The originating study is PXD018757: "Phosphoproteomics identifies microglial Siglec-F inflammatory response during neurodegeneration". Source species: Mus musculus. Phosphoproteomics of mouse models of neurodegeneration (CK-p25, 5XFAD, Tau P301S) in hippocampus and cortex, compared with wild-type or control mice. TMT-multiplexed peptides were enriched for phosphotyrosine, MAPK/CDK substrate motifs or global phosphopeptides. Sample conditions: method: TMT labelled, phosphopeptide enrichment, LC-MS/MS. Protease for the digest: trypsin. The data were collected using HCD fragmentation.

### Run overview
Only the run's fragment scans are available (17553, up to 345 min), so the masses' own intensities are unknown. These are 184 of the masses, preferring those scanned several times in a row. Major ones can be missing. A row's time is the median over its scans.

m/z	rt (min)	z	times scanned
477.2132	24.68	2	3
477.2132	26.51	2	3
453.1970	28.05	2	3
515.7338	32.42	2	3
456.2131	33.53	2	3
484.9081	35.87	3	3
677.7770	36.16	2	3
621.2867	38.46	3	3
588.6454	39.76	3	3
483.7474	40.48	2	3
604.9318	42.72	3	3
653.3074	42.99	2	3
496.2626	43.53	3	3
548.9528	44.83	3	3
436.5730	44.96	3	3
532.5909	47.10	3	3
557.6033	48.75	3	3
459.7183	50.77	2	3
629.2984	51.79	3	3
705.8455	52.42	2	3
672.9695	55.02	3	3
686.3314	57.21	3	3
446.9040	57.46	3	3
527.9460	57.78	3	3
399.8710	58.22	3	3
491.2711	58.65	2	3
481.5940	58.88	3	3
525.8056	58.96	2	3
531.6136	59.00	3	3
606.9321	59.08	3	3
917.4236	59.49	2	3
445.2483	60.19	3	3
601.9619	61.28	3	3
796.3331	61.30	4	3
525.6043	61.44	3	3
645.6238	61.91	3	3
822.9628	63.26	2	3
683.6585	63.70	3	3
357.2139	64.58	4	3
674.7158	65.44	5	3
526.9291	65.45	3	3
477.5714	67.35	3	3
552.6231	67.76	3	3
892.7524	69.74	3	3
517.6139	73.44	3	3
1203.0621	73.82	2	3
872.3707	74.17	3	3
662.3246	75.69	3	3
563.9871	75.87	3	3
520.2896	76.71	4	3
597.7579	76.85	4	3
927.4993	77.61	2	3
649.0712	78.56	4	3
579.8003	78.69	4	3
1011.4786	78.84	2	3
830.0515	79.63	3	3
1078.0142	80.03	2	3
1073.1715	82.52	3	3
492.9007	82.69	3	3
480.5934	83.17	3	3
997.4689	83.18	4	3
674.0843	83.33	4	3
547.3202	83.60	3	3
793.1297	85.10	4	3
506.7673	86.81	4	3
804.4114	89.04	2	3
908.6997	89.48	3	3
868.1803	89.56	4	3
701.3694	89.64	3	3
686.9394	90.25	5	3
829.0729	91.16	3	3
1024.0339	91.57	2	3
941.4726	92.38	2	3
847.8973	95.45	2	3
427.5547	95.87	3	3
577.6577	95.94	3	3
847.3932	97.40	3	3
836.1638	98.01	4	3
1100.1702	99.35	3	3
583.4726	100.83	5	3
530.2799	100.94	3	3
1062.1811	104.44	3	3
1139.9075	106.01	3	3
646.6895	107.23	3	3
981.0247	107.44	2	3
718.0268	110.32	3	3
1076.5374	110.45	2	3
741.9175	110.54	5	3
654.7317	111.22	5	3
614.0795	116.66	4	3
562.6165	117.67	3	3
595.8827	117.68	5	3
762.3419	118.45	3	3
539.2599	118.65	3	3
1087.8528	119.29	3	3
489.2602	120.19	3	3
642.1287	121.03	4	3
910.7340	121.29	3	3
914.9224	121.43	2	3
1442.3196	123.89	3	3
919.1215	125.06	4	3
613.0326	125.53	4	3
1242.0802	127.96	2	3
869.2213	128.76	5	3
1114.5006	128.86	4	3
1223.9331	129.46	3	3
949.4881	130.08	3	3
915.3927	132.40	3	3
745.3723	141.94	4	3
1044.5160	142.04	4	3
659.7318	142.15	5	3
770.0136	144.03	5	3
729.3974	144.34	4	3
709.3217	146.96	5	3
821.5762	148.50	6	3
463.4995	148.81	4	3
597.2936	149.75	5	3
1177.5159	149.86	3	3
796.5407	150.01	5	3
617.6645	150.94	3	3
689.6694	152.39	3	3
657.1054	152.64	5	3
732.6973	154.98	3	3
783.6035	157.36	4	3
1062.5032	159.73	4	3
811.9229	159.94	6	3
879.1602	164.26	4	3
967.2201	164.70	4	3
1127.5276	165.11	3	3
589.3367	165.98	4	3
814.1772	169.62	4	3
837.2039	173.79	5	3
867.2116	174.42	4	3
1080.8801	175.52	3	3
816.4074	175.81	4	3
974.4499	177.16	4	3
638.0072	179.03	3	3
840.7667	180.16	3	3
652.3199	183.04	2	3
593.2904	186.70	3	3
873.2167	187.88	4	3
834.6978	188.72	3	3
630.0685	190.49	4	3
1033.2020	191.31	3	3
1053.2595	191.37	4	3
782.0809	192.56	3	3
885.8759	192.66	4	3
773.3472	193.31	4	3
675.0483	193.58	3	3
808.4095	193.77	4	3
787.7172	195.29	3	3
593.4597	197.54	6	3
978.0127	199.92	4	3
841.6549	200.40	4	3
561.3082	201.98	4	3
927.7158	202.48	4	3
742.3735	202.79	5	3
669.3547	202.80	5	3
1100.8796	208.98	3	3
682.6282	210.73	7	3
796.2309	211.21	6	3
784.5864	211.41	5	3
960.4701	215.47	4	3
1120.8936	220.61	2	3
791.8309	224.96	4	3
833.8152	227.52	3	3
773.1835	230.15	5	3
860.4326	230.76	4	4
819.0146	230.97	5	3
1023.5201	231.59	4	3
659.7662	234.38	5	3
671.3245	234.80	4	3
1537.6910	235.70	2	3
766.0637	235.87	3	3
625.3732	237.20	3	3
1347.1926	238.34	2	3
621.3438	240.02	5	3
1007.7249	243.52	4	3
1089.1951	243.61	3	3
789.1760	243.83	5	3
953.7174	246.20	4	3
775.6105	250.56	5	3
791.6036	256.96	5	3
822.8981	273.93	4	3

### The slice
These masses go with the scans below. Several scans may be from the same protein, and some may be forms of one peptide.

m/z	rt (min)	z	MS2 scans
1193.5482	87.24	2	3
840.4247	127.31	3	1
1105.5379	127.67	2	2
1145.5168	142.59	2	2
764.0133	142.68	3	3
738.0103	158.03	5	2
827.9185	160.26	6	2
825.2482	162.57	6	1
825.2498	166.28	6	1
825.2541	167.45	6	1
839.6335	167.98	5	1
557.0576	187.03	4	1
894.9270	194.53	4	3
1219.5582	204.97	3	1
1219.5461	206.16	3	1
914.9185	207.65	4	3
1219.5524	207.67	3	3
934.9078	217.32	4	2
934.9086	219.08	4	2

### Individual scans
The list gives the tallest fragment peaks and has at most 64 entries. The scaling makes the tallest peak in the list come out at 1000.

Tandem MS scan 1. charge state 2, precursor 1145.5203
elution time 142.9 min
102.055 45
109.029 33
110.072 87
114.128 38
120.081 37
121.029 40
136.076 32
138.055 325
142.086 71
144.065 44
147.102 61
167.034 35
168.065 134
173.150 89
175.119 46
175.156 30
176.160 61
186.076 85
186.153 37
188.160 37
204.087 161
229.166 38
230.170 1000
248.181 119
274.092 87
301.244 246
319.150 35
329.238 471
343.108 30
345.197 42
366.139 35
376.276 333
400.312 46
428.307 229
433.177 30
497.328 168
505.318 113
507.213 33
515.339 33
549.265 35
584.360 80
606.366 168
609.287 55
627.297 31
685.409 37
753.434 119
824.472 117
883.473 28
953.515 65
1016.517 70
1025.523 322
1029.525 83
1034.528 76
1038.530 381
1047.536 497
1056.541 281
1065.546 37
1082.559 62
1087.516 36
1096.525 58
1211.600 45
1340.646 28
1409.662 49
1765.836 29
Putative peptide: [+229.1629]-VVSS[+79.9663]TS[+79.9663]EEEEAFTEK[+229.1629]
Estimated confidence: weak, 60%
Next best: [+229.1629]-VVS[+79.9663]STS[+79.9663]EEEEAFTEK[+229.1629], very weak, 20%; [+229.1629]-VVSST[+79.9663]S[+79.9663]EEEEAFTEK[+229.1629], very weak, 15%
Fragment ions under the best match:
- y1, 376.276
- y2, 505.318
- y3, 606.366
- y4, 753.434
- y5, 824.472
- y6, 953.515
- y7, 1082.559
- y8, 1211.600
- y9, 1340.646
- b1, 329.238
- b2, 428.307
- b3, 515.339
- y10-98, 1409.662
- b3-18, 497.328
- b4-98, 584.360
- b5-98, 685.409
- a1, 301.244
- a2, 400.312
- precursor-98(2+), 1096.525
- immonium E, 102.055
- immonium F, 120.081
- whole tag, 230.170

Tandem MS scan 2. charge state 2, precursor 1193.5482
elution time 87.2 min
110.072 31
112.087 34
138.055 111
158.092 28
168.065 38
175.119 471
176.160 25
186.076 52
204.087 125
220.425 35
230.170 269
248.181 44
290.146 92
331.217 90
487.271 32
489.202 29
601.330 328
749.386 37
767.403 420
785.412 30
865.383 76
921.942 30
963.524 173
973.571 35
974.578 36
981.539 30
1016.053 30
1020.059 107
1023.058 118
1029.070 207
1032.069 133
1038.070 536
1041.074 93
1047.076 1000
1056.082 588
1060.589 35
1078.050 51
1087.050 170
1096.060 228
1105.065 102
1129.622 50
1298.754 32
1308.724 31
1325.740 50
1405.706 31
Putative peptide: no confident match

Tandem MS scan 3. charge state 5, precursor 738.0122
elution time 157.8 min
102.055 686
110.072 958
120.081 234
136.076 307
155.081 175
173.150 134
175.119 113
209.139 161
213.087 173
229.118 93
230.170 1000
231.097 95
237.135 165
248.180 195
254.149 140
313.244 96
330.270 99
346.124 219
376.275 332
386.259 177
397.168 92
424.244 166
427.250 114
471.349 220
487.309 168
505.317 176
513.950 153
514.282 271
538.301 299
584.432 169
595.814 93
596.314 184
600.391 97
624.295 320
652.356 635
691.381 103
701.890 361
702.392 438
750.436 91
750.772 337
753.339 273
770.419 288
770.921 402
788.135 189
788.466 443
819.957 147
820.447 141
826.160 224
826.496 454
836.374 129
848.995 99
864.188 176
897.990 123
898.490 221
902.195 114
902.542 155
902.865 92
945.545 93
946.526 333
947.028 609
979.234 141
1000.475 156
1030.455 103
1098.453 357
Putative peptide: [+229.1629]-S[+79.9663]QVETEDLILK[+229.1629]PGVVHVIDIDRGEEK[+229.1629]
Estimated confidence: very strong, 99%
Fragment ions:
- y1, 376.275
- y2, 505.317
- y4, 691.381
- y5(2+), 424.244
- y7(2+), 538.301
- y8(2+), 595.814
- y9(2+), 652.356
- y10(2+), 701.890
- y11(2+), 770.419
- y11(3+), 513.950
- y12(2+), 819.957
- y16(3+), 750.436
- y17(3+), 788.135
- b1, 397.168
- b3, 624.295
- b4, 753.339
- b7, 1098.453
- b11(2+), 897.990
- y2-18, 487.309
- b2-98, 427.250
- b5-18, 836.374
- b7-98, 1000.475
- b11-98(2+), 848.995
- int. PGV, 254.149
- int. TED, 346.124
- int. ILK[+229.1629], 584.432
- immonium E, 102.055
- immonium H, 110.072
- whole tag, 230.170
- y11(3+) M+1, 514.282
- y10(2+) M+1, 702.392
- y11(2+) M+1, 770.921
- y17(3+) M+1, 788.466
- b11(2+) M+1, 898.490

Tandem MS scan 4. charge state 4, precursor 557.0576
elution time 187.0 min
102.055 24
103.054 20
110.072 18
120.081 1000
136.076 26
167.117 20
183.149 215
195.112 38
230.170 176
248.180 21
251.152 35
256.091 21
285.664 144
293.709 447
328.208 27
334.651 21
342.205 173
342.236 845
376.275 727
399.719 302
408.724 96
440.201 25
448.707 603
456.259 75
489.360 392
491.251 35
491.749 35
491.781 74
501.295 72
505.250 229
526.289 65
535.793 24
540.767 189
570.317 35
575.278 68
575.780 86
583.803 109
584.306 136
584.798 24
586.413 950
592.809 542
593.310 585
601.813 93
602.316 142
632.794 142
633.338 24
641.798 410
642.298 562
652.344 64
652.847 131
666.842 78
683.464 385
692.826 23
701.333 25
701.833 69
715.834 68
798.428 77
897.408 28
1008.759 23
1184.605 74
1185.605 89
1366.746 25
Putative peptide: [+229.1629]-RDS[+79.9663]LDLASDFLPPIK[+229.1629]
Estimated confidence: very strong, 99%
Fragment ions:
- y1, 376.275
- y2, 489.360
- y3, 586.413
- y3(2+), 293.709
- y4, 683.464
- y4(2+), 342.236
- b2, 501.295
- b2(2+), 251.152
- b3(2+), 334.651
- b5(2+), 448.707
- b6(2+), 505.250
- b7(2+), 540.767
- b9(2+), 641.798
- b3-98, 570.317
- b3-98(2+), 285.664
- b4-98(2+), 342.205
- b5-98, 798.428
- b5-98(2+), 399.719
- b6-98(2+), 456.259
- b7-98(2+), 491.781
- b8-18(2+), 575.278
- b9-98, 1184.605
- b9-98(2+), 592.809
- b9-18(2+), 632.794
- int. PP-28, 167.117
- int. PP, 195.112
- immonium F, 120.081
- whole tag, 230.170
- b8-18(2+) M+1, 575.780
- b9-98(2+) M+1, 593.310
- b9(2+) M+1, 642.298
- b9-98 M+1, 1185.605

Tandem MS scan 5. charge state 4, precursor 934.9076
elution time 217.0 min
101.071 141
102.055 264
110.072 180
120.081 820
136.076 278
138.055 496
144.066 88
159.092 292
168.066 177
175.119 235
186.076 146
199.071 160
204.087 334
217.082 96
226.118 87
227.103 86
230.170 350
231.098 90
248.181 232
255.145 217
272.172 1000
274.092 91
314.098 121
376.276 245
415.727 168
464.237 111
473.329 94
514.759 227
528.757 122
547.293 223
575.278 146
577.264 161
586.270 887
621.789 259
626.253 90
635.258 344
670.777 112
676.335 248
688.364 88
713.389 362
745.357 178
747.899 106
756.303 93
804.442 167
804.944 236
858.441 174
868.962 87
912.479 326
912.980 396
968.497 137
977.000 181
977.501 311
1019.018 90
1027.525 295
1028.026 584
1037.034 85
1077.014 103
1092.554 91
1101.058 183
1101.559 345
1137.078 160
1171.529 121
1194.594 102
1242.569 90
Putative peptide: [+229.1629]-STEES[+79.9663]LS[+79.9663]EDAFTESELS[+79.9663]PIREELLSSEPR
Estimated confidence: very strong, 98%
Fragment ions:
- y1, 175.119
- y2, 272.172
- y5, 575.278
- y6, 688.364
- y12(2+), 713.389
- b3, 547.293
- b4, 676.335
- y2-17, 255.145
- y8-18, 912.479
- y13-98(2+), 747.899
- y14-98(2+), 804.442
- y15-98(2+), 868.962
- y17-98(2+), 977.000
- y18-98(2+), 1027.525
- y19-98(2+), 1101.058
- b5-98, 745.357
- b6-98, 858.441
- immonium E, 102.055
- immonium F, 120.081
- whole tag, 230.170
- y14-98(2+) M+1, 804.944
- y17-98(2+) M+1, 977.501
- y18-98(2+) M+1, 1028.026
- y19-98(2+) M+1, 1101.559

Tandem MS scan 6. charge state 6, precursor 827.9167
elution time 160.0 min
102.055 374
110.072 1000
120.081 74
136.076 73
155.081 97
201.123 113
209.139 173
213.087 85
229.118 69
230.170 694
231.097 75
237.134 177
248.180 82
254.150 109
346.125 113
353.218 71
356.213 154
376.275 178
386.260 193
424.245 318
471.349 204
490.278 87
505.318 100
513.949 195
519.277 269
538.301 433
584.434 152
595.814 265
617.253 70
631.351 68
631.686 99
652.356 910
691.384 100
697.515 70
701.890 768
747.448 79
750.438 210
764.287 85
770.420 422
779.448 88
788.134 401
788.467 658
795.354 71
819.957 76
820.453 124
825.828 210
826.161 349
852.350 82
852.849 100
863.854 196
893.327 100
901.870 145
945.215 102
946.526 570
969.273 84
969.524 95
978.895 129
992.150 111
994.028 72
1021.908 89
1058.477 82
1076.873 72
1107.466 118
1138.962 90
Compared with scan 3, this peptide measures about 1276.43 Da heavier. Recurring here: scan 3's y8(2+), y9(2+), y10(2+), y11(2+), y11(3+), y12(2+), y16(3+) and y17(3+).
Putative peptide: [+229.1629]-GS[+79.9663]YM[+15.9949]EVEDNRS[+79.9663]QVETEDLILK[+229.1629]PGVVHVIDIDRGEEK[+229.1629]
Estimated confidence: strong, 90%
Next best: [+229.1629]-GS[+79.9663]YM[+15.9949]EVEDNRSQVET[+79.9663]EDLILK[+229.1629]PGVVHVIDIDRGEEK[+229.1629], very weak, 5%
Fragment ions under the best match:
- y1, 376.275
- y2, 505.318
- y4, 691.384
- y5(2+), 424.245
- y7(2+), 538.301
- y8(2+), 595.814
- y9(2+), 652.356
- y10(2+), 701.890
- y11(2+), 770.420
- y11(3+), 513.949
- y12(2+), 819.957
- y15(2+), 946.526
- y15(3+), 631.351
- y16(3+), 750.438
- y17(3+), 788.134
- y18(3+), 825.828
- y20(3+), 901.870
- b3, 617.253
- b4, 764.287
- b5, 893.327
- b2-98, 356.213
- b3-98, 519.277
- b5-98, 795.354
- b12-98(2+), 852.350
- b17-98(2+), 1138.962
- int. PG, 155.081
- int. EV-28, 201.123
- int. VH-28, 209.139
- int. ET-18, 213.087
- int. EV, 229.118
- int. ET, 231.097
- int. VH, 237.134
- int. PGV, 254.150
- int. TED, 346.125
- int. PGVV, 353.218
- int. LK[+229.1629], 471.349
- int. PGVVH, 490.278
- int. ILK[+229.1629], 584.434
- int. LILK[+229.1629], 697.515
- immonium E, 102.055
- immonium H, 110.072
- immonium Y, 136.076
- whole tag, 230.170
- y15(3+) M+1, 631.686
- y17(3+) M+1, 788.467
- y12(2+) M+1, 820.453
- y18(3+) M+1, 826.161
- b12-98(2+) M+1, 852.849

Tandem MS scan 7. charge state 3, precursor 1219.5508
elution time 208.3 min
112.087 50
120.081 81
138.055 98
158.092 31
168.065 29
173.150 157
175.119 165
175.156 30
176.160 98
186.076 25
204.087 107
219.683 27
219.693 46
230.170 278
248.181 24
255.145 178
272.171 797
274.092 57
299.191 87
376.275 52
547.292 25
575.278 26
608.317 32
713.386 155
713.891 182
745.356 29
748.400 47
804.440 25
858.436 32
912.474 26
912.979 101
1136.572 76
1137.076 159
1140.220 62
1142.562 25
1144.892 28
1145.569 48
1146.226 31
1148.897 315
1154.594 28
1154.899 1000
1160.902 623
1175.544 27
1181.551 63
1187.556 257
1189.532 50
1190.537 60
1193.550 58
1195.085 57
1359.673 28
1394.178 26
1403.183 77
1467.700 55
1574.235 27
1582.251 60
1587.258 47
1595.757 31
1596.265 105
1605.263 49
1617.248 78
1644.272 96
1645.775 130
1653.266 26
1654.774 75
Putative peptide: [+229.1629]-STEES[+79.9663]LSEDAFTESELS[+79.9663]PIREELLSSEPR
Estimated confidence: weak, 45%
Next best: [+229.1629]-STEESLS[+79.9663]EDAFTESELS[+79.9663]PIREELLSSEPR, very weak, 30%; [+229.1629]-S[+79.9663]TEESLSEDAFTESELS[+79.9663]PIREELLSSEPR, very weak, 5%
Fragment ions under the best match:
- y1, 175.119
- y2, 272.171
- y5, 575.278
- y10(2+), 608.317
- y12(2+), 713.386
- b3, 547.292
- y1-17, 158.092
- y2-17, 255.145
- y8-18, 912.474
- y14-98(2+), 804.440
- y20-98(2+), 1136.572
- b5-98, 745.356
- b6-98, 858.436
- b9-98, 1189.532
- immonium R-17, 112.087
- immonium F, 120.081
- whole tag, 230.170
- y12(2+) M+1, 713.891
- y20-98(2+) M+1, 1137.076
- b9-98 M+1, 1190.537

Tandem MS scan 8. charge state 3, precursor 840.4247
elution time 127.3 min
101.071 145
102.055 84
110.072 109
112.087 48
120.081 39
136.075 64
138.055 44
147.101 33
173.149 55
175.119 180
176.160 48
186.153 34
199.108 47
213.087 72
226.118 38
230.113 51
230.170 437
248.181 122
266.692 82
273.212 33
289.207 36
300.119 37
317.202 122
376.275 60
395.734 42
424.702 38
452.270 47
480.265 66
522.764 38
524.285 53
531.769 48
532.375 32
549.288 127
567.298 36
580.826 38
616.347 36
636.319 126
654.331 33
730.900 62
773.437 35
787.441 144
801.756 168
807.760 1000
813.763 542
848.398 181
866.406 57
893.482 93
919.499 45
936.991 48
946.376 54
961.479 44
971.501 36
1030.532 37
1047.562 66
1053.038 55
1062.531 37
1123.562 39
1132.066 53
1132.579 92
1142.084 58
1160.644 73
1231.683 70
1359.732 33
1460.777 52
Putative peptide: [+229.1629]-SYSS[+79.9663]PDITQALQEEEK[+229.1629]R
Estimated confidence: strong, 85%
Next best: [+229.1629]-SYS[+79.9663]SPDITQALQEEEK[+229.1629]R, very weak, 15%
Fragment ions under the best match:
- y1, 175.119
- y2, 532.375
- y2(2+), 266.692
- y4(2+), 395.734
- y5, 919.499
- y6, 1047.562
- y6(2+), 524.285
- y7, 1160.644
- y7(2+), 580.826
- y8, 1231.683
- y8(2+), 616.347
- y9, 1359.732
- y10, 1460.777
- y10(2+), 730.900
- y11(2+), 787.441
- y13(2+), 893.482
- b1, 317.202
- b2, 480.265
- b3, 567.298
- b6, 946.376
- y4-17, 773.437
- y6-17, 1030.532
- y15-98(2+), 971.501
- y16-98(2+), 1053.038
- b3-18, 549.288
- b4-98, 636.319
- b6-98, 848.398
- b7-98, 961.479
- b8-98, 1062.531
- a1, 289.207
- a2, 452.270
- precursor-98(3+), 807.760
- int. PD, 213.087
- int. TQ, 230.113
- immonium Q, 101.071
- immonium E, 102.055
- immonium R-17, 112.087
- immonium Y, 136.075
- whole tag, 230.170

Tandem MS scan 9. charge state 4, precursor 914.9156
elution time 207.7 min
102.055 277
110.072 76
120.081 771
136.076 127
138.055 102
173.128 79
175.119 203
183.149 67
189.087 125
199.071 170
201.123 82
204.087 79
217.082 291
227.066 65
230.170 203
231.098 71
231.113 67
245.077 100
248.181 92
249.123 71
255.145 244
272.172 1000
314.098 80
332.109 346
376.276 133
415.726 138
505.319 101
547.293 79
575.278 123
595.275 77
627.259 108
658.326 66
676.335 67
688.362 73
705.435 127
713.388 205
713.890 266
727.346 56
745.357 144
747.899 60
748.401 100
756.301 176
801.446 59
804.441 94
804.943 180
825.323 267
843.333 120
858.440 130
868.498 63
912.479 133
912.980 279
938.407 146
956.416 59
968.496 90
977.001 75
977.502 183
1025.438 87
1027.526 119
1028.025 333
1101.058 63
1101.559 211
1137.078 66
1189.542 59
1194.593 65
Compared with scan 5, this peptide measures about 79.97 Da lighter. The peaks in common include that scan's y1, y2, y5, y6 and y12(2+).
Putative peptide: [+229.1629]-S[+79.9663]TEESLSEDAFTESELS[+79.9663]PIREELLSSEPR
Estimated confidence: moderate, 70%
Next best: [+229.1629]-ST[+79.9663]EESLSEDAFTESELS[+79.9663]PIREELLSSEPR, very weak, 25%
Fragment ions under the best match:
- y1, 175.119
- y2, 272.172
- y5, 575.278
- y6, 688.362
- y7, 801.446
- y12(2+), 713.388
- b3, 627.259
- b4, 756.301
- b5, 843.333
- b6, 956.416
- y2-17, 255.145
- y8-18, 912.479
- y13-98(2+), 747.899
- y14-98(2+), 804.441
- y17-98(2+), 977.001
- y18-98(2+), 1027.526
- y19-98(2+), 1101.058
- b4-98, 658.326
- b5-98, 745.357
- b5-18, 825.323
- b6-98, 858.440
- b6-18, 938.407
- b7-18, 1025.438
- b9-98, 1189.542
- int. SL-28, 173.128
- int. ES-28, 189.087
- int. ES-18, 199.071
- int. SL, 201.123
- int. ES, 217.082
- int. ED-18, 227.066
- int. TE, 231.098
- int. FT-18, 231.113
- int. ED, 245.077
- int. FT, 249.123
- int. SED-18, 314.098
- int. SED, 332.109
- immonium E, 102.055
- immonium F, 120.081
- whole tag, 230.170
- y12(2+) M+1, 713.890
- y13-98(2+) M+1, 748.401
- y14-98(2+) M+1, 804.943

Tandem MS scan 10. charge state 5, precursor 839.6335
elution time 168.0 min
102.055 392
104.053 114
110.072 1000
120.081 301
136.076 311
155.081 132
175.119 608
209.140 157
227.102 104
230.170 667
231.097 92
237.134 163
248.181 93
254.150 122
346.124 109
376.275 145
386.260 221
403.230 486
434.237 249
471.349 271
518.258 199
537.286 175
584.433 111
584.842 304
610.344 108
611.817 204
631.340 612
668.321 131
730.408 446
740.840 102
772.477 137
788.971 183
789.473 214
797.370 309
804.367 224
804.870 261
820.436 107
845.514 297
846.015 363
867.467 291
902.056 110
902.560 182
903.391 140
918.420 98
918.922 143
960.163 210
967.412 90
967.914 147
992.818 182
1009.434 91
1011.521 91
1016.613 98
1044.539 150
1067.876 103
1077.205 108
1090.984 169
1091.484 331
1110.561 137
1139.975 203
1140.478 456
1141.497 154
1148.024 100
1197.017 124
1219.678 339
Putative peptide: [+229.1629]-GSYMEVEDNRS[+79.9663]QVETEDLILK[+229.1629]PGVVHVIDIDR
Estimated confidence: very strong, 98%
Fragment ions:
- y1, 175.119
- y3, 403.230
- y4, 518.258
- y5, 631.340
- y6, 730.408
- y7, 867.467
- y7(2+), 434.237
- y11, 1219.678
- y11(2+), 610.344
- y12(2+), 788.971
- y13(2+), 845.514
- y14(2+), 902.056
- b3, 537.286
- b4, 668.321
- b5, 797.370
- b14(2+), 967.412
- b17(2+), 1139.975
- b12-98(2+), 804.367
- b14-98(2+), 918.420
- b17-98(2+), 1090.984
- int. PG, 155.081
- int. VH-28, 209.140
- int. ET, 231.097
- int. VH, 237.134
- int. PGV, 254.150
- int. TED, 346.124
- int. LK[+229.1629], 471.349
- int. ILK[+229.1629], 584.433
- immonium E, 102.055
- immonium M, 104.053
- immonium H, 110.072
- immonium Y, 136.076
- whole tag, 230.170
- y12(2+) M+1, 789.473
- b12-98(2+) M+1, 804.870
- y13(2+) M+1, 846.015
- y14(2+) M+1, 902.560
- b14-98(2+) M+1, 918.922
- b14(2+) M+1, 967.914
- b17-98(2+) M+1, 1091.484
- b17(2+) M+1, 1140.478

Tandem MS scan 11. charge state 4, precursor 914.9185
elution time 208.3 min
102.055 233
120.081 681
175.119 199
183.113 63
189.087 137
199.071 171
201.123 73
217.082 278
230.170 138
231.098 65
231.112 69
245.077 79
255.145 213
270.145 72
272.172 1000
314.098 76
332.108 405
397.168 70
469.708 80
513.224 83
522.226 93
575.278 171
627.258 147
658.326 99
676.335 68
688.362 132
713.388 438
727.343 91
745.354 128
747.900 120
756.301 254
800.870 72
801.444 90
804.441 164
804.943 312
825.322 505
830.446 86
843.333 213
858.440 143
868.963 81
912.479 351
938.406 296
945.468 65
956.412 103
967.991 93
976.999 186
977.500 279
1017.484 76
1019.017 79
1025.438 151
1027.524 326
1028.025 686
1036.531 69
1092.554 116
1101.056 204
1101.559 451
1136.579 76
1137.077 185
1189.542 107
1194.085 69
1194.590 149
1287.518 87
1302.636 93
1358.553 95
Relative to scan 5, this peptide measures about 79.96 Da lighter. Shared peaks include scan 5's y1, y2, y5, y6 and y12(2+).
Putative peptide: [+229.1629]-S[+79.9663]TEESLSEDAFTESELS[+79.9663]PIREELLSSEPR
Estimated confidence: strong, 95%
Fragment ions:
- y1, 175.119
- y2, 272.172
- y5, 575.278
- y6, 688.362
- y7, 801.444
- y12(2+), 713.388
- b1, 397.168
- b3, 627.258
- b4, 756.301
- b5, 843.333
- b6, 956.412
- b9, 1287.518
- b10, 1358.553
- y2-17, 255.145
- y8-18, 912.479
- y13-98(2+), 747.900
- y14-98(2+), 804.441
- y15-98(2+), 868.963
- y17-98(2+), 976.999
- y17-17(2+), 1017.484
- y18-98(2+), 1027.524
- y19-98(2+), 1101.056
- y20-98(2+), 1136.579
- y21-98(2+), 1194.085
- b4-98, 658.326
- b5-98, 745.354
- b5-18, 825.322
- b6-98, 858.440
- b6-18, 938.406
- b7-98, 945.468
- b7-18, 1025.438
- b9-98, 1189.542
- int. SL-18, 183.113
- int. ES-28, 189.087
- int. ES-18, 199.071
- int. SL, 201.123
- int. ES, 217.082
- int. TE, 231.098
- int. ED, 245.077
- int. SED-18, 314.098
- int. SED, 332.108
- immonium E, 102.055
- immonium F, 120.081
- whole tag, 230.170
- y14-98(2+) M+1, 804.943
- y17-98(2+) M+1, 977.500
- y18-98(2+) M+1, 1028.025
- y19-98(2+) M+1, 1101.559
- y20-98(2+) M+1, 1137.077
- y21-98(2+) M+1, 1194.590

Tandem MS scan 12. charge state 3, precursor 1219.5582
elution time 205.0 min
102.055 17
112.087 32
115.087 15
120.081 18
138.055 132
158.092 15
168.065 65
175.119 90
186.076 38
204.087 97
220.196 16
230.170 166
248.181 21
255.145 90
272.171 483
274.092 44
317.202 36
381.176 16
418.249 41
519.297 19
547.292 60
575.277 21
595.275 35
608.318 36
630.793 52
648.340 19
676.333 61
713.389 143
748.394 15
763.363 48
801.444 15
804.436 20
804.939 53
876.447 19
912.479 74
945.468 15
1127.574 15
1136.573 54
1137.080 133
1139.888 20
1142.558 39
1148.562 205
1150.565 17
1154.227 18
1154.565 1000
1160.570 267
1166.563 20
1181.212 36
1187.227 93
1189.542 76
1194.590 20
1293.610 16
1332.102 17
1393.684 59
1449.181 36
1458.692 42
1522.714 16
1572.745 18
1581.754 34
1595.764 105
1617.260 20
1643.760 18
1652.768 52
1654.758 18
The same neutral mass as scan 11, in a different charge state, but 3 min earlier. A modification may sit on another residue here, which would move the fragments between the two sites. The peaks in common include that scan's y1, y2, y5, y7 and y12(2+).
Putative peptide: [+229.1629]-STEESLS[+79.9663]EDAFTESELS[+79.9663]PIREELLSSEPR
Estimated confidence: strong, 95%
Fragment ions:
- y1, 175.119
- y2, 272.171
- y5, 575.277
- y7, 801.444
- y10(2+), 608.318
- y12(2+), 713.389
- b1, 317.202
- b2, 418.249
- b3, 547.292
- b4, 676.333
- b5, 763.363
- b6, 876.447
- y1-17, 158.092
- y2-17, 255.145
- y8-18, 912.479
- y14-98(2+), 804.436
- y20-98(2+), 1136.573
- b7-98, 945.468
- b9-98, 1189.542
- a3, 519.297
- a4, 648.340
- immonium E, 102.055
- immonium R-17, 112.087
- immonium F, 120.081
- whole tag, 230.170
- y20-98(2+) M+1, 1137.080

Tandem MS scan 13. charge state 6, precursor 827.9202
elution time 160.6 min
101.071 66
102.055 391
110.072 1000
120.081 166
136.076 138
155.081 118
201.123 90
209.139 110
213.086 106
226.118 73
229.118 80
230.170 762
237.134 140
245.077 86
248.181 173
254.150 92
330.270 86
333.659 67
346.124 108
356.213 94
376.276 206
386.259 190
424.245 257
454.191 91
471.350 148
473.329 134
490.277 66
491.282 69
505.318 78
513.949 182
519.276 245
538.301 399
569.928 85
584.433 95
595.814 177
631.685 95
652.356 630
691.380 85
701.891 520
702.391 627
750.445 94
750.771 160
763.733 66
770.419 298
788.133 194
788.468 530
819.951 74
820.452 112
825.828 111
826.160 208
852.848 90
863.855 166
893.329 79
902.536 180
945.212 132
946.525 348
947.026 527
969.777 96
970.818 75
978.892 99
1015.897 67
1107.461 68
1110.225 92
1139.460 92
Same precursor as scan 6. Recurring here: scan 6's y10(2+), y11(2+), y11(3+), y12(2+), y15(2+), y16(3+), y17(3+) and y18(3+).
Putative peptide: [+229.1629]-GS[+79.9663]YM[+15.9949]EVEDNRS[+79.9663]QVETEDLILK[+229.1629]PGVVHVIDIDRGEEK[+229.1629]
Estimated confidence: weak, 55%
Next best: [+229.1629]-GS[+79.9663]YM[+15.9949]EVEDNRSQVET[+79.9663]EDLILK[+229.1629]PGVVHVIDIDRGEEK[+229.1629], very weak, 35%
Fragment ions under the best match:
- y1, 376.276
- y2, 505.318
- y4, 691.380
- y5(2+), 424.245
- y7(2+), 538.301
- y8(2+), 595.814
- y9(2+), 652.356
- y10(2+), 701.891
- y11(2+), 770.419
- y11(3+), 513.949
- y12(2+), 819.951
- y15(2+), 946.525
- y16(3+), 750.445
- y17(3+), 788.133
- y18(3+), 825.828
- b2, 454.191
- b5, 893.329
- b2-98, 356.213
- b3-98, 519.276
- int. PG, 155.081
- int. EV-28, 201.123
- int. VH-28, 209.139
- int. EV, 229.118
- int. VH, 237.134
- int. ED, 245.077
- int. PGV, 254.150
- int. TED, 346.124
- int. LK[+229.1629], 471.350
- int. PGVVH, 490.277
- int. ILK[+229.1629], 584.433
- immonium Q, 101.071
- immonium E, 102.055
- immonium H, 110.072
- immonium Y, 136.076
- whole tag, 230.170
- y10(2+) M+1, 702.391
- y17(3+) M+1, 788.468
- y12(2+) M+1, 820.452
- y18(3+) M+1, 826.160
- y15(2+) M+1, 947.026

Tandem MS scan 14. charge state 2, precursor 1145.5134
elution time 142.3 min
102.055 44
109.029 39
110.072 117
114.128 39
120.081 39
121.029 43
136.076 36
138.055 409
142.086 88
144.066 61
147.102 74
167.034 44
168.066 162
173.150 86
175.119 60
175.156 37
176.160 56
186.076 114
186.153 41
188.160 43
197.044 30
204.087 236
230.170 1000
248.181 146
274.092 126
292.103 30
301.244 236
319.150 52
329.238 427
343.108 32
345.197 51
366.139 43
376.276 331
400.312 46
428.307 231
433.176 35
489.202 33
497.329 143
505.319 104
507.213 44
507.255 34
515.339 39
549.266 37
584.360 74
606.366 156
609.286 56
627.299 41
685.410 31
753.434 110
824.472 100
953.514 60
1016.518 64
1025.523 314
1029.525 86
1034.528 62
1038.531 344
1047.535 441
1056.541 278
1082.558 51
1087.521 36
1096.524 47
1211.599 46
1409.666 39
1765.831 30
Putative peptide: [+229.1629]-VVSS[+79.9663]TS[+79.9663]EEEEAFTEK[+229.1629]
Estimated confidence: weak, 60%
Next best: [+229.1629]-VVS[+79.9663]STS[+79.9663]EEEEAFTEK[+229.1629], very weak, 20%; [+229.1629]-VVSST[+79.9663]S[+79.9663]EEEEAFTEK[+229.1629], very weak, 15%
Fragment ions under the best match:
- y1, 376.276
- y2, 505.319
- y3, 606.366
- y4, 753.434
- y5, 824.472
- y6, 953.514
- y7, 1082.558
- y8, 1211.599
- b1, 329.238
- b2, 428.307
- b3, 515.339
- y10-98, 1409.666
- b3-18, 497.329
- b4-98, 584.360
- b5-98, 685.410
- a1, 301.244
- a2, 400.312
- precursor-98(2+), 1096.524
- immonium E, 102.055
- immonium F, 120.081
- whole tag, 230.170

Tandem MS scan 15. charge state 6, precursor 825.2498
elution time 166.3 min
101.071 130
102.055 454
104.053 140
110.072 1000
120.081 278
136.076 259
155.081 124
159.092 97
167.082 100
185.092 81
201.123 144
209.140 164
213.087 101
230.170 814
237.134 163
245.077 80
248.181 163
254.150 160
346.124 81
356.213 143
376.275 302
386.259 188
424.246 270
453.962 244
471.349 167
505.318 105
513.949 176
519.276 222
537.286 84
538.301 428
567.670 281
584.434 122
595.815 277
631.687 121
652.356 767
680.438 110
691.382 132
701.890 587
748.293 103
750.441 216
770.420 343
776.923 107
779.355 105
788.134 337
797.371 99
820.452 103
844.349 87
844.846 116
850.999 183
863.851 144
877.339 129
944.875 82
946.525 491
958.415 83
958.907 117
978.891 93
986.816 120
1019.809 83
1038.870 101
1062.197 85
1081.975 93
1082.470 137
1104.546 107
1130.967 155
Relative to scan 6, this peptide measures about 16.00 Da lighter. Recurring here: scan 6's y8(2+), y9(2+), y10(2+), y11(2+), y11(3+), y15(2+), y16(3+) and y17(3+). Moved by the same mass: that scan's b4 to 748.293, b5 to 877.339.
Putative peptide: [+229.1629]-GS[+79.9663]YMEVEDNRS[+79.9663]QVETEDLILK[+229.1629]PGVVHVIDIDRGEEK[+229.1629]
Estimated confidence: strong, 95%
Fragment ions:
- y1, 376.275
- y2, 505.318
- y4, 691.382
- y5(2+), 424.246
- y7(2+), 538.301
- y8(2+), 595.815
- y9(2+), 652.356
- y10(2+), 701.890
- y11(2+), 770.420
- y11(3+), 513.949
- y15(2+), 946.525
- y16(3+), 750.441
- y17(3+), 788.134
- y21(3+), 944.875
- b4, 748.293
- b5, 877.339
- b2-98, 356.213
- b3-98, 519.276
- b5-98, 779.355
- b12-98(2+), 844.349
- b14-98(2+), 958.415
- b17-98(2+), 1130.967
- int. PG, 155.081
- int. VH-28, 209.140
- int. VH, 237.134
- int. ED, 245.077
- int. PGV, 254.150
- int. TED, 346.124
- int. LK[+229.1629], 471.349
- int. ILK[+229.1629], 584.434
- immonium Q, 101.071
- immonium E, 102.055
- immonium M, 104.053
- immonium H, 110.072
- immonium Y, 136.076
- whole tag, 230.170
- b12-98(2+) M+1, 844.846

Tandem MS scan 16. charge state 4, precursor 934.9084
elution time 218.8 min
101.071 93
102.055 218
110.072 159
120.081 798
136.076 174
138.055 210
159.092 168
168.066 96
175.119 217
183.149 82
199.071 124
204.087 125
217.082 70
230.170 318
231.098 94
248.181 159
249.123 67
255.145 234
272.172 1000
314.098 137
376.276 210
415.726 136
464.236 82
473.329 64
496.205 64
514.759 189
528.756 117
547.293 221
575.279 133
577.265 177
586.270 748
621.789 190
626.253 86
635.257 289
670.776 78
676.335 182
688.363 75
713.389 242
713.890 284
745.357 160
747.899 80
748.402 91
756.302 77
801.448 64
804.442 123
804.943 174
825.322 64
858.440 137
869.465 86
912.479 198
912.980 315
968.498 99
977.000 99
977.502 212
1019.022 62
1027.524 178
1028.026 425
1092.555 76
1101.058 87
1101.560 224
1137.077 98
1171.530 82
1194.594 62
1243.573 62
The same precursor as scan 5, but 2 min later. Shared peaks include scan 5's b3, b4, y1, y2, y5, y6 and y12(2+).
Putative peptide: [+229.1629]-STEES[+79.9663]LS[+79.9663]EDAFTESELS[+79.9663]PIREELLSSEPR
Estimated confidence: strong, 95%
Fragment ions:
- y1, 175.119
- y2, 272.172
- y5, 575.279
- y6, 688.363
- y7, 801.448
- y12(2+), 713.389
- b3, 547.293
- b4, 676.335
- y2-17, 255.145
- y8-18, 912.479
- y13-98(2+), 747.899
- y14-98(2+), 804.442
- y17-98(2+), 977.000
- y18-98(2+), 1027.524
- y19-98(2+), 1101.058
- b5-98, 745.357
- b5-18, 825.322
- b6-98, 858.440
- immonium E, 102.055
- immonium F, 120.081
- whole tag, 230.170
- y12(2+) M+1, 713.890
- y13-98(2+) M+1, 748.402
- y14-98(2+) M+1, 804.943
- y17-98(2+) M+1, 977.502
- y18-98(2+) M+1, 1028.026
- y19-98(2+) M+1, 1101.560

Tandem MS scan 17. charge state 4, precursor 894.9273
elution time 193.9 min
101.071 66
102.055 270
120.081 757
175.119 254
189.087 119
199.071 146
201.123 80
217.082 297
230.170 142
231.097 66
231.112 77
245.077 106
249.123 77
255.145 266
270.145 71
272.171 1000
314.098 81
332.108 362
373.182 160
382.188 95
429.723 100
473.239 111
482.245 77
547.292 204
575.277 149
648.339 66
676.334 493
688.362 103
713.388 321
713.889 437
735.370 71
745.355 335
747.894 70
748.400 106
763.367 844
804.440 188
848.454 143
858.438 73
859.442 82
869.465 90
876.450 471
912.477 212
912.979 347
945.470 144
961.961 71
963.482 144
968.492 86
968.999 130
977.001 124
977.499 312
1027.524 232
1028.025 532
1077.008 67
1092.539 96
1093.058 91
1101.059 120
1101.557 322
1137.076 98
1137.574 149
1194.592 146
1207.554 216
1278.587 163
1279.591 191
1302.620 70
Relative to scan 11, this peptide measures about 79.96 Da lighter. The peaks in common include that scan's y1, y2, y5, y6 and y12(2+). Shifted by that mass: that scan's b3 to 547.292, b4 to 676.334, b5 to 763.367, b6 to 876.450, b9 to 1207.554.
Putative peptide: [+229.1629]-STEESLSEDAFTESELS[+79.9663]PIREELLSSEPR
Estimated confidence: very strong, 99%
Fragment ions:
- y1, 175.119
- y2, 272.171
- y5, 575.277
- y6, 688.362
- y12(2+), 713.388
- b3, 547.292
- b4, 676.334
- b5, 763.367
- b6, 876.450
- b7, 963.482
- b9, 1207.554
- b10, 1278.587
- y2-17, 255.145
- y8-18, 912.477
- y13-98(2+), 747.894
- y14-98(2+), 804.440
- y17-98(2+), 977.001
- y18-98(2+), 1027.524
- y19-98(2+), 1101.059
- b5-18, 745.355
- b6-18, 858.438
- b7-18, 945.470
- a4, 648.339
- a5, 735.370
- a6, 848.454
- int. ES-28, 189.087
- int. ES-18, 199.071
- int. SL, 201.123
- int. ES, 217.082
- int. TE, 231.097
- int. FT-18, 231.112
- int. ED, 245.077
- int. FT, 249.123
- int. SED-18, 314.098
- int. SED, 332.108
- immonium E, 102.055
- immonium F, 120.081
- whole tag, 230.170
- y12(2+) M+1, 713.889
- y13-98(2+) M+1, 748.400
- y18-98(2+) M+1, 1028.025
- b10 M+1, 1279.591

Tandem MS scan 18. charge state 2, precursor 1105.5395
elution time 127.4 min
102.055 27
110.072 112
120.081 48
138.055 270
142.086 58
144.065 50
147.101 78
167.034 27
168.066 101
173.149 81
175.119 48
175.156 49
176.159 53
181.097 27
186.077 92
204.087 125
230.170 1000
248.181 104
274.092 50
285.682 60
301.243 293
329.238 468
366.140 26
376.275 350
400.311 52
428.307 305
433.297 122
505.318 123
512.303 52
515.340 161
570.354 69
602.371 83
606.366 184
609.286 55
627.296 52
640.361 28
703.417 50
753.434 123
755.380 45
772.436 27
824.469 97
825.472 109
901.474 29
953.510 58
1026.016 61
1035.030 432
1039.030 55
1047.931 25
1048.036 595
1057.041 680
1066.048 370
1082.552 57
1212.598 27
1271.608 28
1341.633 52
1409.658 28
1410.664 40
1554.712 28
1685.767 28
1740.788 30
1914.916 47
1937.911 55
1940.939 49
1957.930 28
Putative peptide: [+229.1629]-VVSSTS[+79.9663]EEEEAFTEK[+229.1629]
Estimated confidence: strong, 95%
Fragment ions:
- y1, 376.275
- y2, 505.318
- y3, 606.366
- y4, 753.434
- y5, 824.469
- y6, 953.510
- y7, 1082.552
- b1, 329.238
- b2, 428.307
- b3, 515.340
- b4, 602.371
- b5, 703.417
- y10-98, 1409.658
- b6-98, 772.436
- b7-98, 901.474
- a1, 301.243
- a2, 400.311
- immonium E, 102.055
- immonium F, 120.081
- whole tag, 230.170
- y10-98 M+1, 1410.664

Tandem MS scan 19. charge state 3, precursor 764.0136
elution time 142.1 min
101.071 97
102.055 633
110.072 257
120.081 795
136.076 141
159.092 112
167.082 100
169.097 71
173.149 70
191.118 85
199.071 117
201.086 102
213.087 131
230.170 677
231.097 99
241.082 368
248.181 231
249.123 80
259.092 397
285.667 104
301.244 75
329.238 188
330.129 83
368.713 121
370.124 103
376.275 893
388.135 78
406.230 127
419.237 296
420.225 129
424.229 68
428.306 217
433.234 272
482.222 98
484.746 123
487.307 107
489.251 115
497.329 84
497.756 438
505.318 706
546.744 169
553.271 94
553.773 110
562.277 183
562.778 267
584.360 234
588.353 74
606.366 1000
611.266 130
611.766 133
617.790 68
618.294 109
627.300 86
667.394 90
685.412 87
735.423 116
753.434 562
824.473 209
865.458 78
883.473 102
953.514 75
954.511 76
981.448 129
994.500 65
Against scan 18, this peptide measures about 79.95 Da heavier. Recurring here: scan 18's b1, b2, y1, y2, y3, y4, y5 and y6.
Putative peptide: [+229.1629]-VVS[+79.9663]STS[+79.9663]EEEEAFTEK[+229.1629]
Estimated confidence: weak, 60%
Next best: [+229.1629]-VVSS[+79.9663]TS[+79.9663]EEEEAFTEK[+229.1629], very weak, 25%; [+229.1629]-VVSST[+79.9663]S[+79.9663]EEEEAFTEK[+229.1629], very weak, 5%
Fragment ions under the best match:
- y1, 376.275
- y2, 505.318
- y3, 606.366
- y4, 753.434
- y5, 824.473
- y6, 953.514
- b1, 329.238
- b2, 428.306
- y2-18, 487.307
- y3-18, 588.353
- y4-18, 735.423
- b3-98, 497.329
- b4-98, 584.360
- b5-98, 685.412
- b7-98, 981.448
- a1, 301.244
- int. EA, 201.086
- int. TE-18, 213.087
- int. TE, 231.097
- int. EE-18, 241.082
- int. FT, 249.123
- int. EE, 259.092
- int. EEA, 330.129
- int. EEE-18, 370.124
- int. EEE, 388.135
- immonium E, 102.055
- immonium F, 120.081
- whole tag, 230.170
- y6 M+1, 954.511

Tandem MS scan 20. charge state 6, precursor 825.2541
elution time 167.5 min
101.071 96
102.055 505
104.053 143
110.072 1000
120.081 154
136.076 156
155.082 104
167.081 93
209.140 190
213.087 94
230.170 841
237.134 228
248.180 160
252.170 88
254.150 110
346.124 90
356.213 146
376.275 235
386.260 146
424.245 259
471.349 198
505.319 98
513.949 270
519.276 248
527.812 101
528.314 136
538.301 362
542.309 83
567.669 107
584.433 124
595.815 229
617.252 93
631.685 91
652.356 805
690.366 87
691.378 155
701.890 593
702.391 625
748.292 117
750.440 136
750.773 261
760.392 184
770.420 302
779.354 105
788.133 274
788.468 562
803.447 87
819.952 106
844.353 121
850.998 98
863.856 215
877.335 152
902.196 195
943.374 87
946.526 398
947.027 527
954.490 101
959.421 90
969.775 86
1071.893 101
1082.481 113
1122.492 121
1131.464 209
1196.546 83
Same precursor as scan 15. Shared peaks include that scan's y8(2+), y9(2+), y10(2+), y11(2+), y11(3+), y15(2+), y16(3+) and y17(3+).
Putative peptide: [+229.1629]-GS[+79.9663]YMEVEDNRS[+79.9663]QVETEDLILK[+229.1629]PGVVHVIDIDRGEEK[+229.1629]
Estimated confidence: strong, 90%
Next best: [+229.1629]-GS[+79.9663]YMEVEDNRSQVET[+79.9663]EDLILK[+229.1629]PGVVHVIDIDRGEEK[+229.1629], very weak, 10%
Fragment ions under the best match:
- y1, 376.275
- y2, 505.319
- y4, 691.378
- y5(2+), 424.245
- y7(2+), 538.301
- y8(2+), 595.815
- y9(2+), 652.356
- y10(2+), 701.890
- y11(2+), 770.420
- y11(3+), 513.949
- y12(2+), 819.952
- y15(2+), 946.526
- y16(3+), 750.440
- y17(3+), 788.133
- b3, 617.252
- b4, 748.292
- b5, 877.335
- b2-98, 356.213
- b3-98, 519.276
- b5-98, 779.354
- b8-98, 1122.492
- b12-98(2+), 844.353
- int. PG, 155.082
- int. VH-28, 209.140
- int. VH, 237.134
- int. PGV, 254.150
- int. TED, 346.124
- int. LK[+229.1629], 471.349
- int. ILK[+229.1629], 584.433
- immonium Q, 101.071
- immonium E, 102.055
- immonium M, 104.053
- immonium H, 110.072
- immonium Y, 136.076
- whole tag, 230.170
- y10(2+) M+1, 702.391
- y16(3+) M+1, 750.773
- y17(3+) M+1, 788.468
- y15(2+) M+1, 947.027

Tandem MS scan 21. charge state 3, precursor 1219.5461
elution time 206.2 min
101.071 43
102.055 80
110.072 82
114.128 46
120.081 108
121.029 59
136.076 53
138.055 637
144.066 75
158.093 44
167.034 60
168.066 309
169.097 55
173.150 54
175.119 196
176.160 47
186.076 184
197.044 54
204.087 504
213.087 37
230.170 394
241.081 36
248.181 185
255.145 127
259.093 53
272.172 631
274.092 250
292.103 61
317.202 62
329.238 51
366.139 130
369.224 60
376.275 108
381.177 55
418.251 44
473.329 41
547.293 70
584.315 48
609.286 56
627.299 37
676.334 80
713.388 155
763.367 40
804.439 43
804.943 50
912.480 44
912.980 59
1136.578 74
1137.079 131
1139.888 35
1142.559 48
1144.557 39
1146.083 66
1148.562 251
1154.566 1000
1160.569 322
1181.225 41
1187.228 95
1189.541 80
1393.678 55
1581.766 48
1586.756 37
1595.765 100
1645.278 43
The same neutral mass as scan 11, at another charge, but 2 min earlier. A modification may sit on another residue here, which would move the fragments between the two sites. The peaks in common include scan 11's y1, y2 and y12(2+).
Putative peptide: [+229.1629]-STEESLS[+79.9663]EDAFTESELS[+79.9663]PIREELLSSEPR
Estimated confidence: moderate, 70%
Next best: [+229.1629]-STEES[+79.9663]LSEDAFTESELS[+79.9663]PIREELLSSEPR, very weak, 10%
Fragment ions under the best match:
- y1, 175.119
- y2, 272.172
- y12(2+), 713.388
- b1, 317.202
- b2, 418.251
- b3, 547.293
- b4, 676.334
- b5, 763.367
- y1-17, 158.093
- y2-17, 255.145
- y8-18, 912.480
- y14-98(2+), 804.439
- y20-98(2+), 1136.578
- b9-98, 1189.541
- immonium E, 102.055
- immonium F, 120.081
- whole tag, 230.170
- y14-98(2+) M+1, 804.943
- y20-98(2+) M+1, 1137.079

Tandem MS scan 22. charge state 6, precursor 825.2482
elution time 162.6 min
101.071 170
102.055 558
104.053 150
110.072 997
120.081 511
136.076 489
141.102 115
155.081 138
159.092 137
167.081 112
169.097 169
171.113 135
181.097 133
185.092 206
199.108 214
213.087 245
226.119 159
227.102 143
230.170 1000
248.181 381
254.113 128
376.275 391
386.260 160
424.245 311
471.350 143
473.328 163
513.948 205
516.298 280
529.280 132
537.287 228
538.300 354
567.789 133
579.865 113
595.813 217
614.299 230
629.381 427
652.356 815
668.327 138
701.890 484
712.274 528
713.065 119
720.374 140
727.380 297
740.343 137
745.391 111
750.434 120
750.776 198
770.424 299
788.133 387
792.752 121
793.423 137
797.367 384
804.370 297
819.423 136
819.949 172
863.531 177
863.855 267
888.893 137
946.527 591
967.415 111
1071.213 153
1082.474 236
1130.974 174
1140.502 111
The same precursor as scan 15, but 4 min earlier. A modification may sit on another residue here, which would move the fragments between the two sites. Shared peaks include scan 15's y8(2+), y9(2+), y10(2+), y11(2+), y11(3+), y15(2+), y16(3+) and y17(3+).
Putative peptide: [+229.1629]-GSYMEVEDNRS[+79.9663]QVET[+79.9663]EDLILK[+229.1629]PGVVHVIDIDRGEEK[+229.1629]
Estimated confidence: very strong, 99%
Fragment ions:
- y1, 376.275
- y5(2+), 424.245
- y7(2+), 538.300
- y8(2+), 595.813
- y9(2+), 652.356
- y10(2+), 701.890
- y11(2+), 770.424
- y11(3+), 513.948
- y12(2+), 819.949
- y15(2+), 946.527
- y16(3+), 750.434
- y17(3+), 788.133
- b3, 537.287
- b4, 668.327
- b5, 797.367
- b8, 1140.502
- b14(2+), 967.415
- b11-98(2+), 740.343
- b12-98(2+), 804.370
- b17-98(2+), 1130.974
- int. PG, 155.081
- int. LK[+229.1629], 471.350
- immonium Q, 101.071
- immonium E, 102.055
- immonium M, 104.053
- immonium H, 110.072
- immonium Y, 136.076
- whole tag, 230.170

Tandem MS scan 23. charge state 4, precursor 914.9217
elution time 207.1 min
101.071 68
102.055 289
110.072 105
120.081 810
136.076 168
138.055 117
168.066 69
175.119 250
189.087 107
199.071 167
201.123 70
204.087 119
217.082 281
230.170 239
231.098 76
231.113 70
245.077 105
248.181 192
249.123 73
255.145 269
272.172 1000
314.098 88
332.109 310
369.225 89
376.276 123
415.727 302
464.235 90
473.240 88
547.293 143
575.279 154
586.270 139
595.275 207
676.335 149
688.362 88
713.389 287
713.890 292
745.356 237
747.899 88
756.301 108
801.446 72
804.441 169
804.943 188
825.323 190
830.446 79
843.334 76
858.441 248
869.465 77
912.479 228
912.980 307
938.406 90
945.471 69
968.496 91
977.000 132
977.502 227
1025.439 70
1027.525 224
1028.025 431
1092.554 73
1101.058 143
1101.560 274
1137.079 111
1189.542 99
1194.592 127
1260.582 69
Same neutral mass as scan 12, in a different charge state, but 2 min later. A modification may sit on another residue here, which would move the fragments between the two sites. Shared peaks include scan 12's b3, b4, y1, y2, y5, y7 and y12(2+).
Putative peptide: [+229.1629]-STEES[+79.9663]LSEDAFTESELS[+79.9663]PIREELLSSEPR
Estimated confidence: moderate, 70%
Next best: [+229.1629]-S[+79.9663]TEESLSEDAFTESELS[+79.9663]PIREELLSSEPR, very weak, 25%; [+229.1629]-ST[+79.9663]EESLSEDAFTESELS[+79.9663]PIREELLSSEPR, very weak, 5%
Fragment ions under the best match:
- y1, 175.119
- y2, 272.172
- y5, 575.279
- y6, 688.362
- y7, 801.446
- y12(2+), 713.389
- b3, 547.293
- b4, 676.335
- b5, 843.334
- y2-17, 255.145
- y8-18, 912.479
- y13-98(2+), 747.899
- y14-98(2+), 804.441
- y17-98(2+), 977.000
- y18-98(2+), 1027.525
- y19-98(2+), 1101.058
- b5-98, 745.356
- b5-18, 825.323
- b6-98, 858.441
- b6-18, 938.406
- b7-98, 945.471
- b7-18, 1025.439
- b9-98, 1189.542
- b10-98, 1260.582
- int. SE-28, 189.087
- int. SE-18, 199.071
- int. LS, 201.123
- int. SE, 217.082
- int. TE, 231.098
- int. FT-18, 231.113
- int. ED, 245.077
- int. FT, 249.123
- int. SED-18, 314.098
- int. SED, 332.109
- immonium E, 102.055
- immonium F, 120.081
- whole tag, 230.170
- y12(2+) M+1, 713.890
- y14-98(2+) M+1, 804.943
- y17-98(2+) M+1, 977.502
- y18-98(2+) M+1, 1028.025
- y19-98(2+) M+1, 1101.560

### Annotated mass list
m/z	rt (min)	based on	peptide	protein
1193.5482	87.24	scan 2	unknown	-
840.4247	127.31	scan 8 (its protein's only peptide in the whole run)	[+229.1629]-SYSS[+79.9663]PDITQALQEEEK[+229.1629]R (site uncertain)	Usp8 (rests on one peptide)
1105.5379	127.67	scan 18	[+229.1629]-VVSSTS[+79.9663]EEEEAFTEK[+229.1629]	Oxr1
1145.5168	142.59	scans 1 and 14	[+229.1629]-VVSS[+79.9663]TS[+79.9663]EEEEAFTEK[+229.1629] (site uncertain)	Oxr1
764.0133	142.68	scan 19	[+229.1629]-VVS[+79.9663]STS[+79.9663]EEEEAFTEK[+229.1629] (site uncertain)	Oxr1
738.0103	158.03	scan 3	[+229.1629]-S[+79.9663]QVETEDLILK[+229.1629]PGVVHVIDIDRGEEK[+229.1629]	Aqp4
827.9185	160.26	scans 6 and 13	[+229.1629]-GS[+79.9663]YM[+15.9949]EVEDNRS[+79.9663]QVETEDLILK[+229.1629]PGVVHVIDIDRGEEK[+229.1629] (site uncertain)	Aqp4
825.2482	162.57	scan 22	[+229.1629]-GSYMEVEDNRS[+79.9663]QVET[+79.9663]EDLILK[+229.1629]PGVVHVIDIDRGEEK[+229.1629]	Aqp4
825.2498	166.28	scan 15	[+229.1629]-GS[+79.9663]YMEVEDNRS[+79.9663]QVETEDLILK[+229.1629]PGVVHVIDIDRGEEK[+229.1629]	Aqp4
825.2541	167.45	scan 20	[+229.1629]-GS[+79.9663]YMEVEDNRS[+79.9663]QVETEDLILK[+229.1629]PGVVHVIDIDRGEEK[+229.1629] (site uncertain)	Aqp4
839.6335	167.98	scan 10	[+229.1629]-GSYMEVEDNRS[+79.9663]QVETEDLILK[+229.1629]PGVVHVIDIDR	Aqp4
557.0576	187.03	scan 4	[+229.1629]-RDS[+79.9663]LDLASDFLPPIK[+229.1629]	Aqp4
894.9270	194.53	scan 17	[+229.1629]-STEESLSEDAFTESELS[+79.9663]PIREELLSSEPR	Oxr1
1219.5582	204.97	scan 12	[+229.1629]-STEESLS[+79.9663]EDAFTESELS[+79.9663]PIREELLSSEPR	Oxr1
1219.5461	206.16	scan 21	[+229.1629]-STEESLS[+79.9663]EDAFTESELS[+79.9663]PIREELLSSEPR (site uncertain)	Oxr1
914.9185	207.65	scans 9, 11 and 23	[+229.1629]-S[+79.9663]TEESLSEDAFTESELS[+79.9663]PIREELLSSEPR	Oxr1
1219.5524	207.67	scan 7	[+229.1629]-STEES[+79.9663]LSEDAFTESELS[+79.9663]PIREELLSSEPR (site uncertain)	Oxr1
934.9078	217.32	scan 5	[+229.1629]-STEES[+79.9663]LS[+79.9663]EDAFTESELS[+79.9663]PIREELLSSEPR	Oxr1
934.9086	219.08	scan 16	[+229.1629]-STEES[+79.9663]LS[+79.9663]EDAFTESELS[+79.9663]PIREELLSSEPR	Oxr1

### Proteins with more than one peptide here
- Scans 1, 5, 7, 9, 11, 12, 14, 16, 17, 18, 19, 21 and 23: 2 peptides of Oxidation resistance protein 1 (Oxr1, Q4KMM3). These scans cover residues 199-213 and 330-358 of its 866 residues.
- Scans 3, 4, 6, 10, 13, 15, 20 and 22: 4 peptides of Aquaporin-4 (Aqp4, A0A5F8MQ17). These scans cover residues 253-288 and 311-325 of its 330 residues.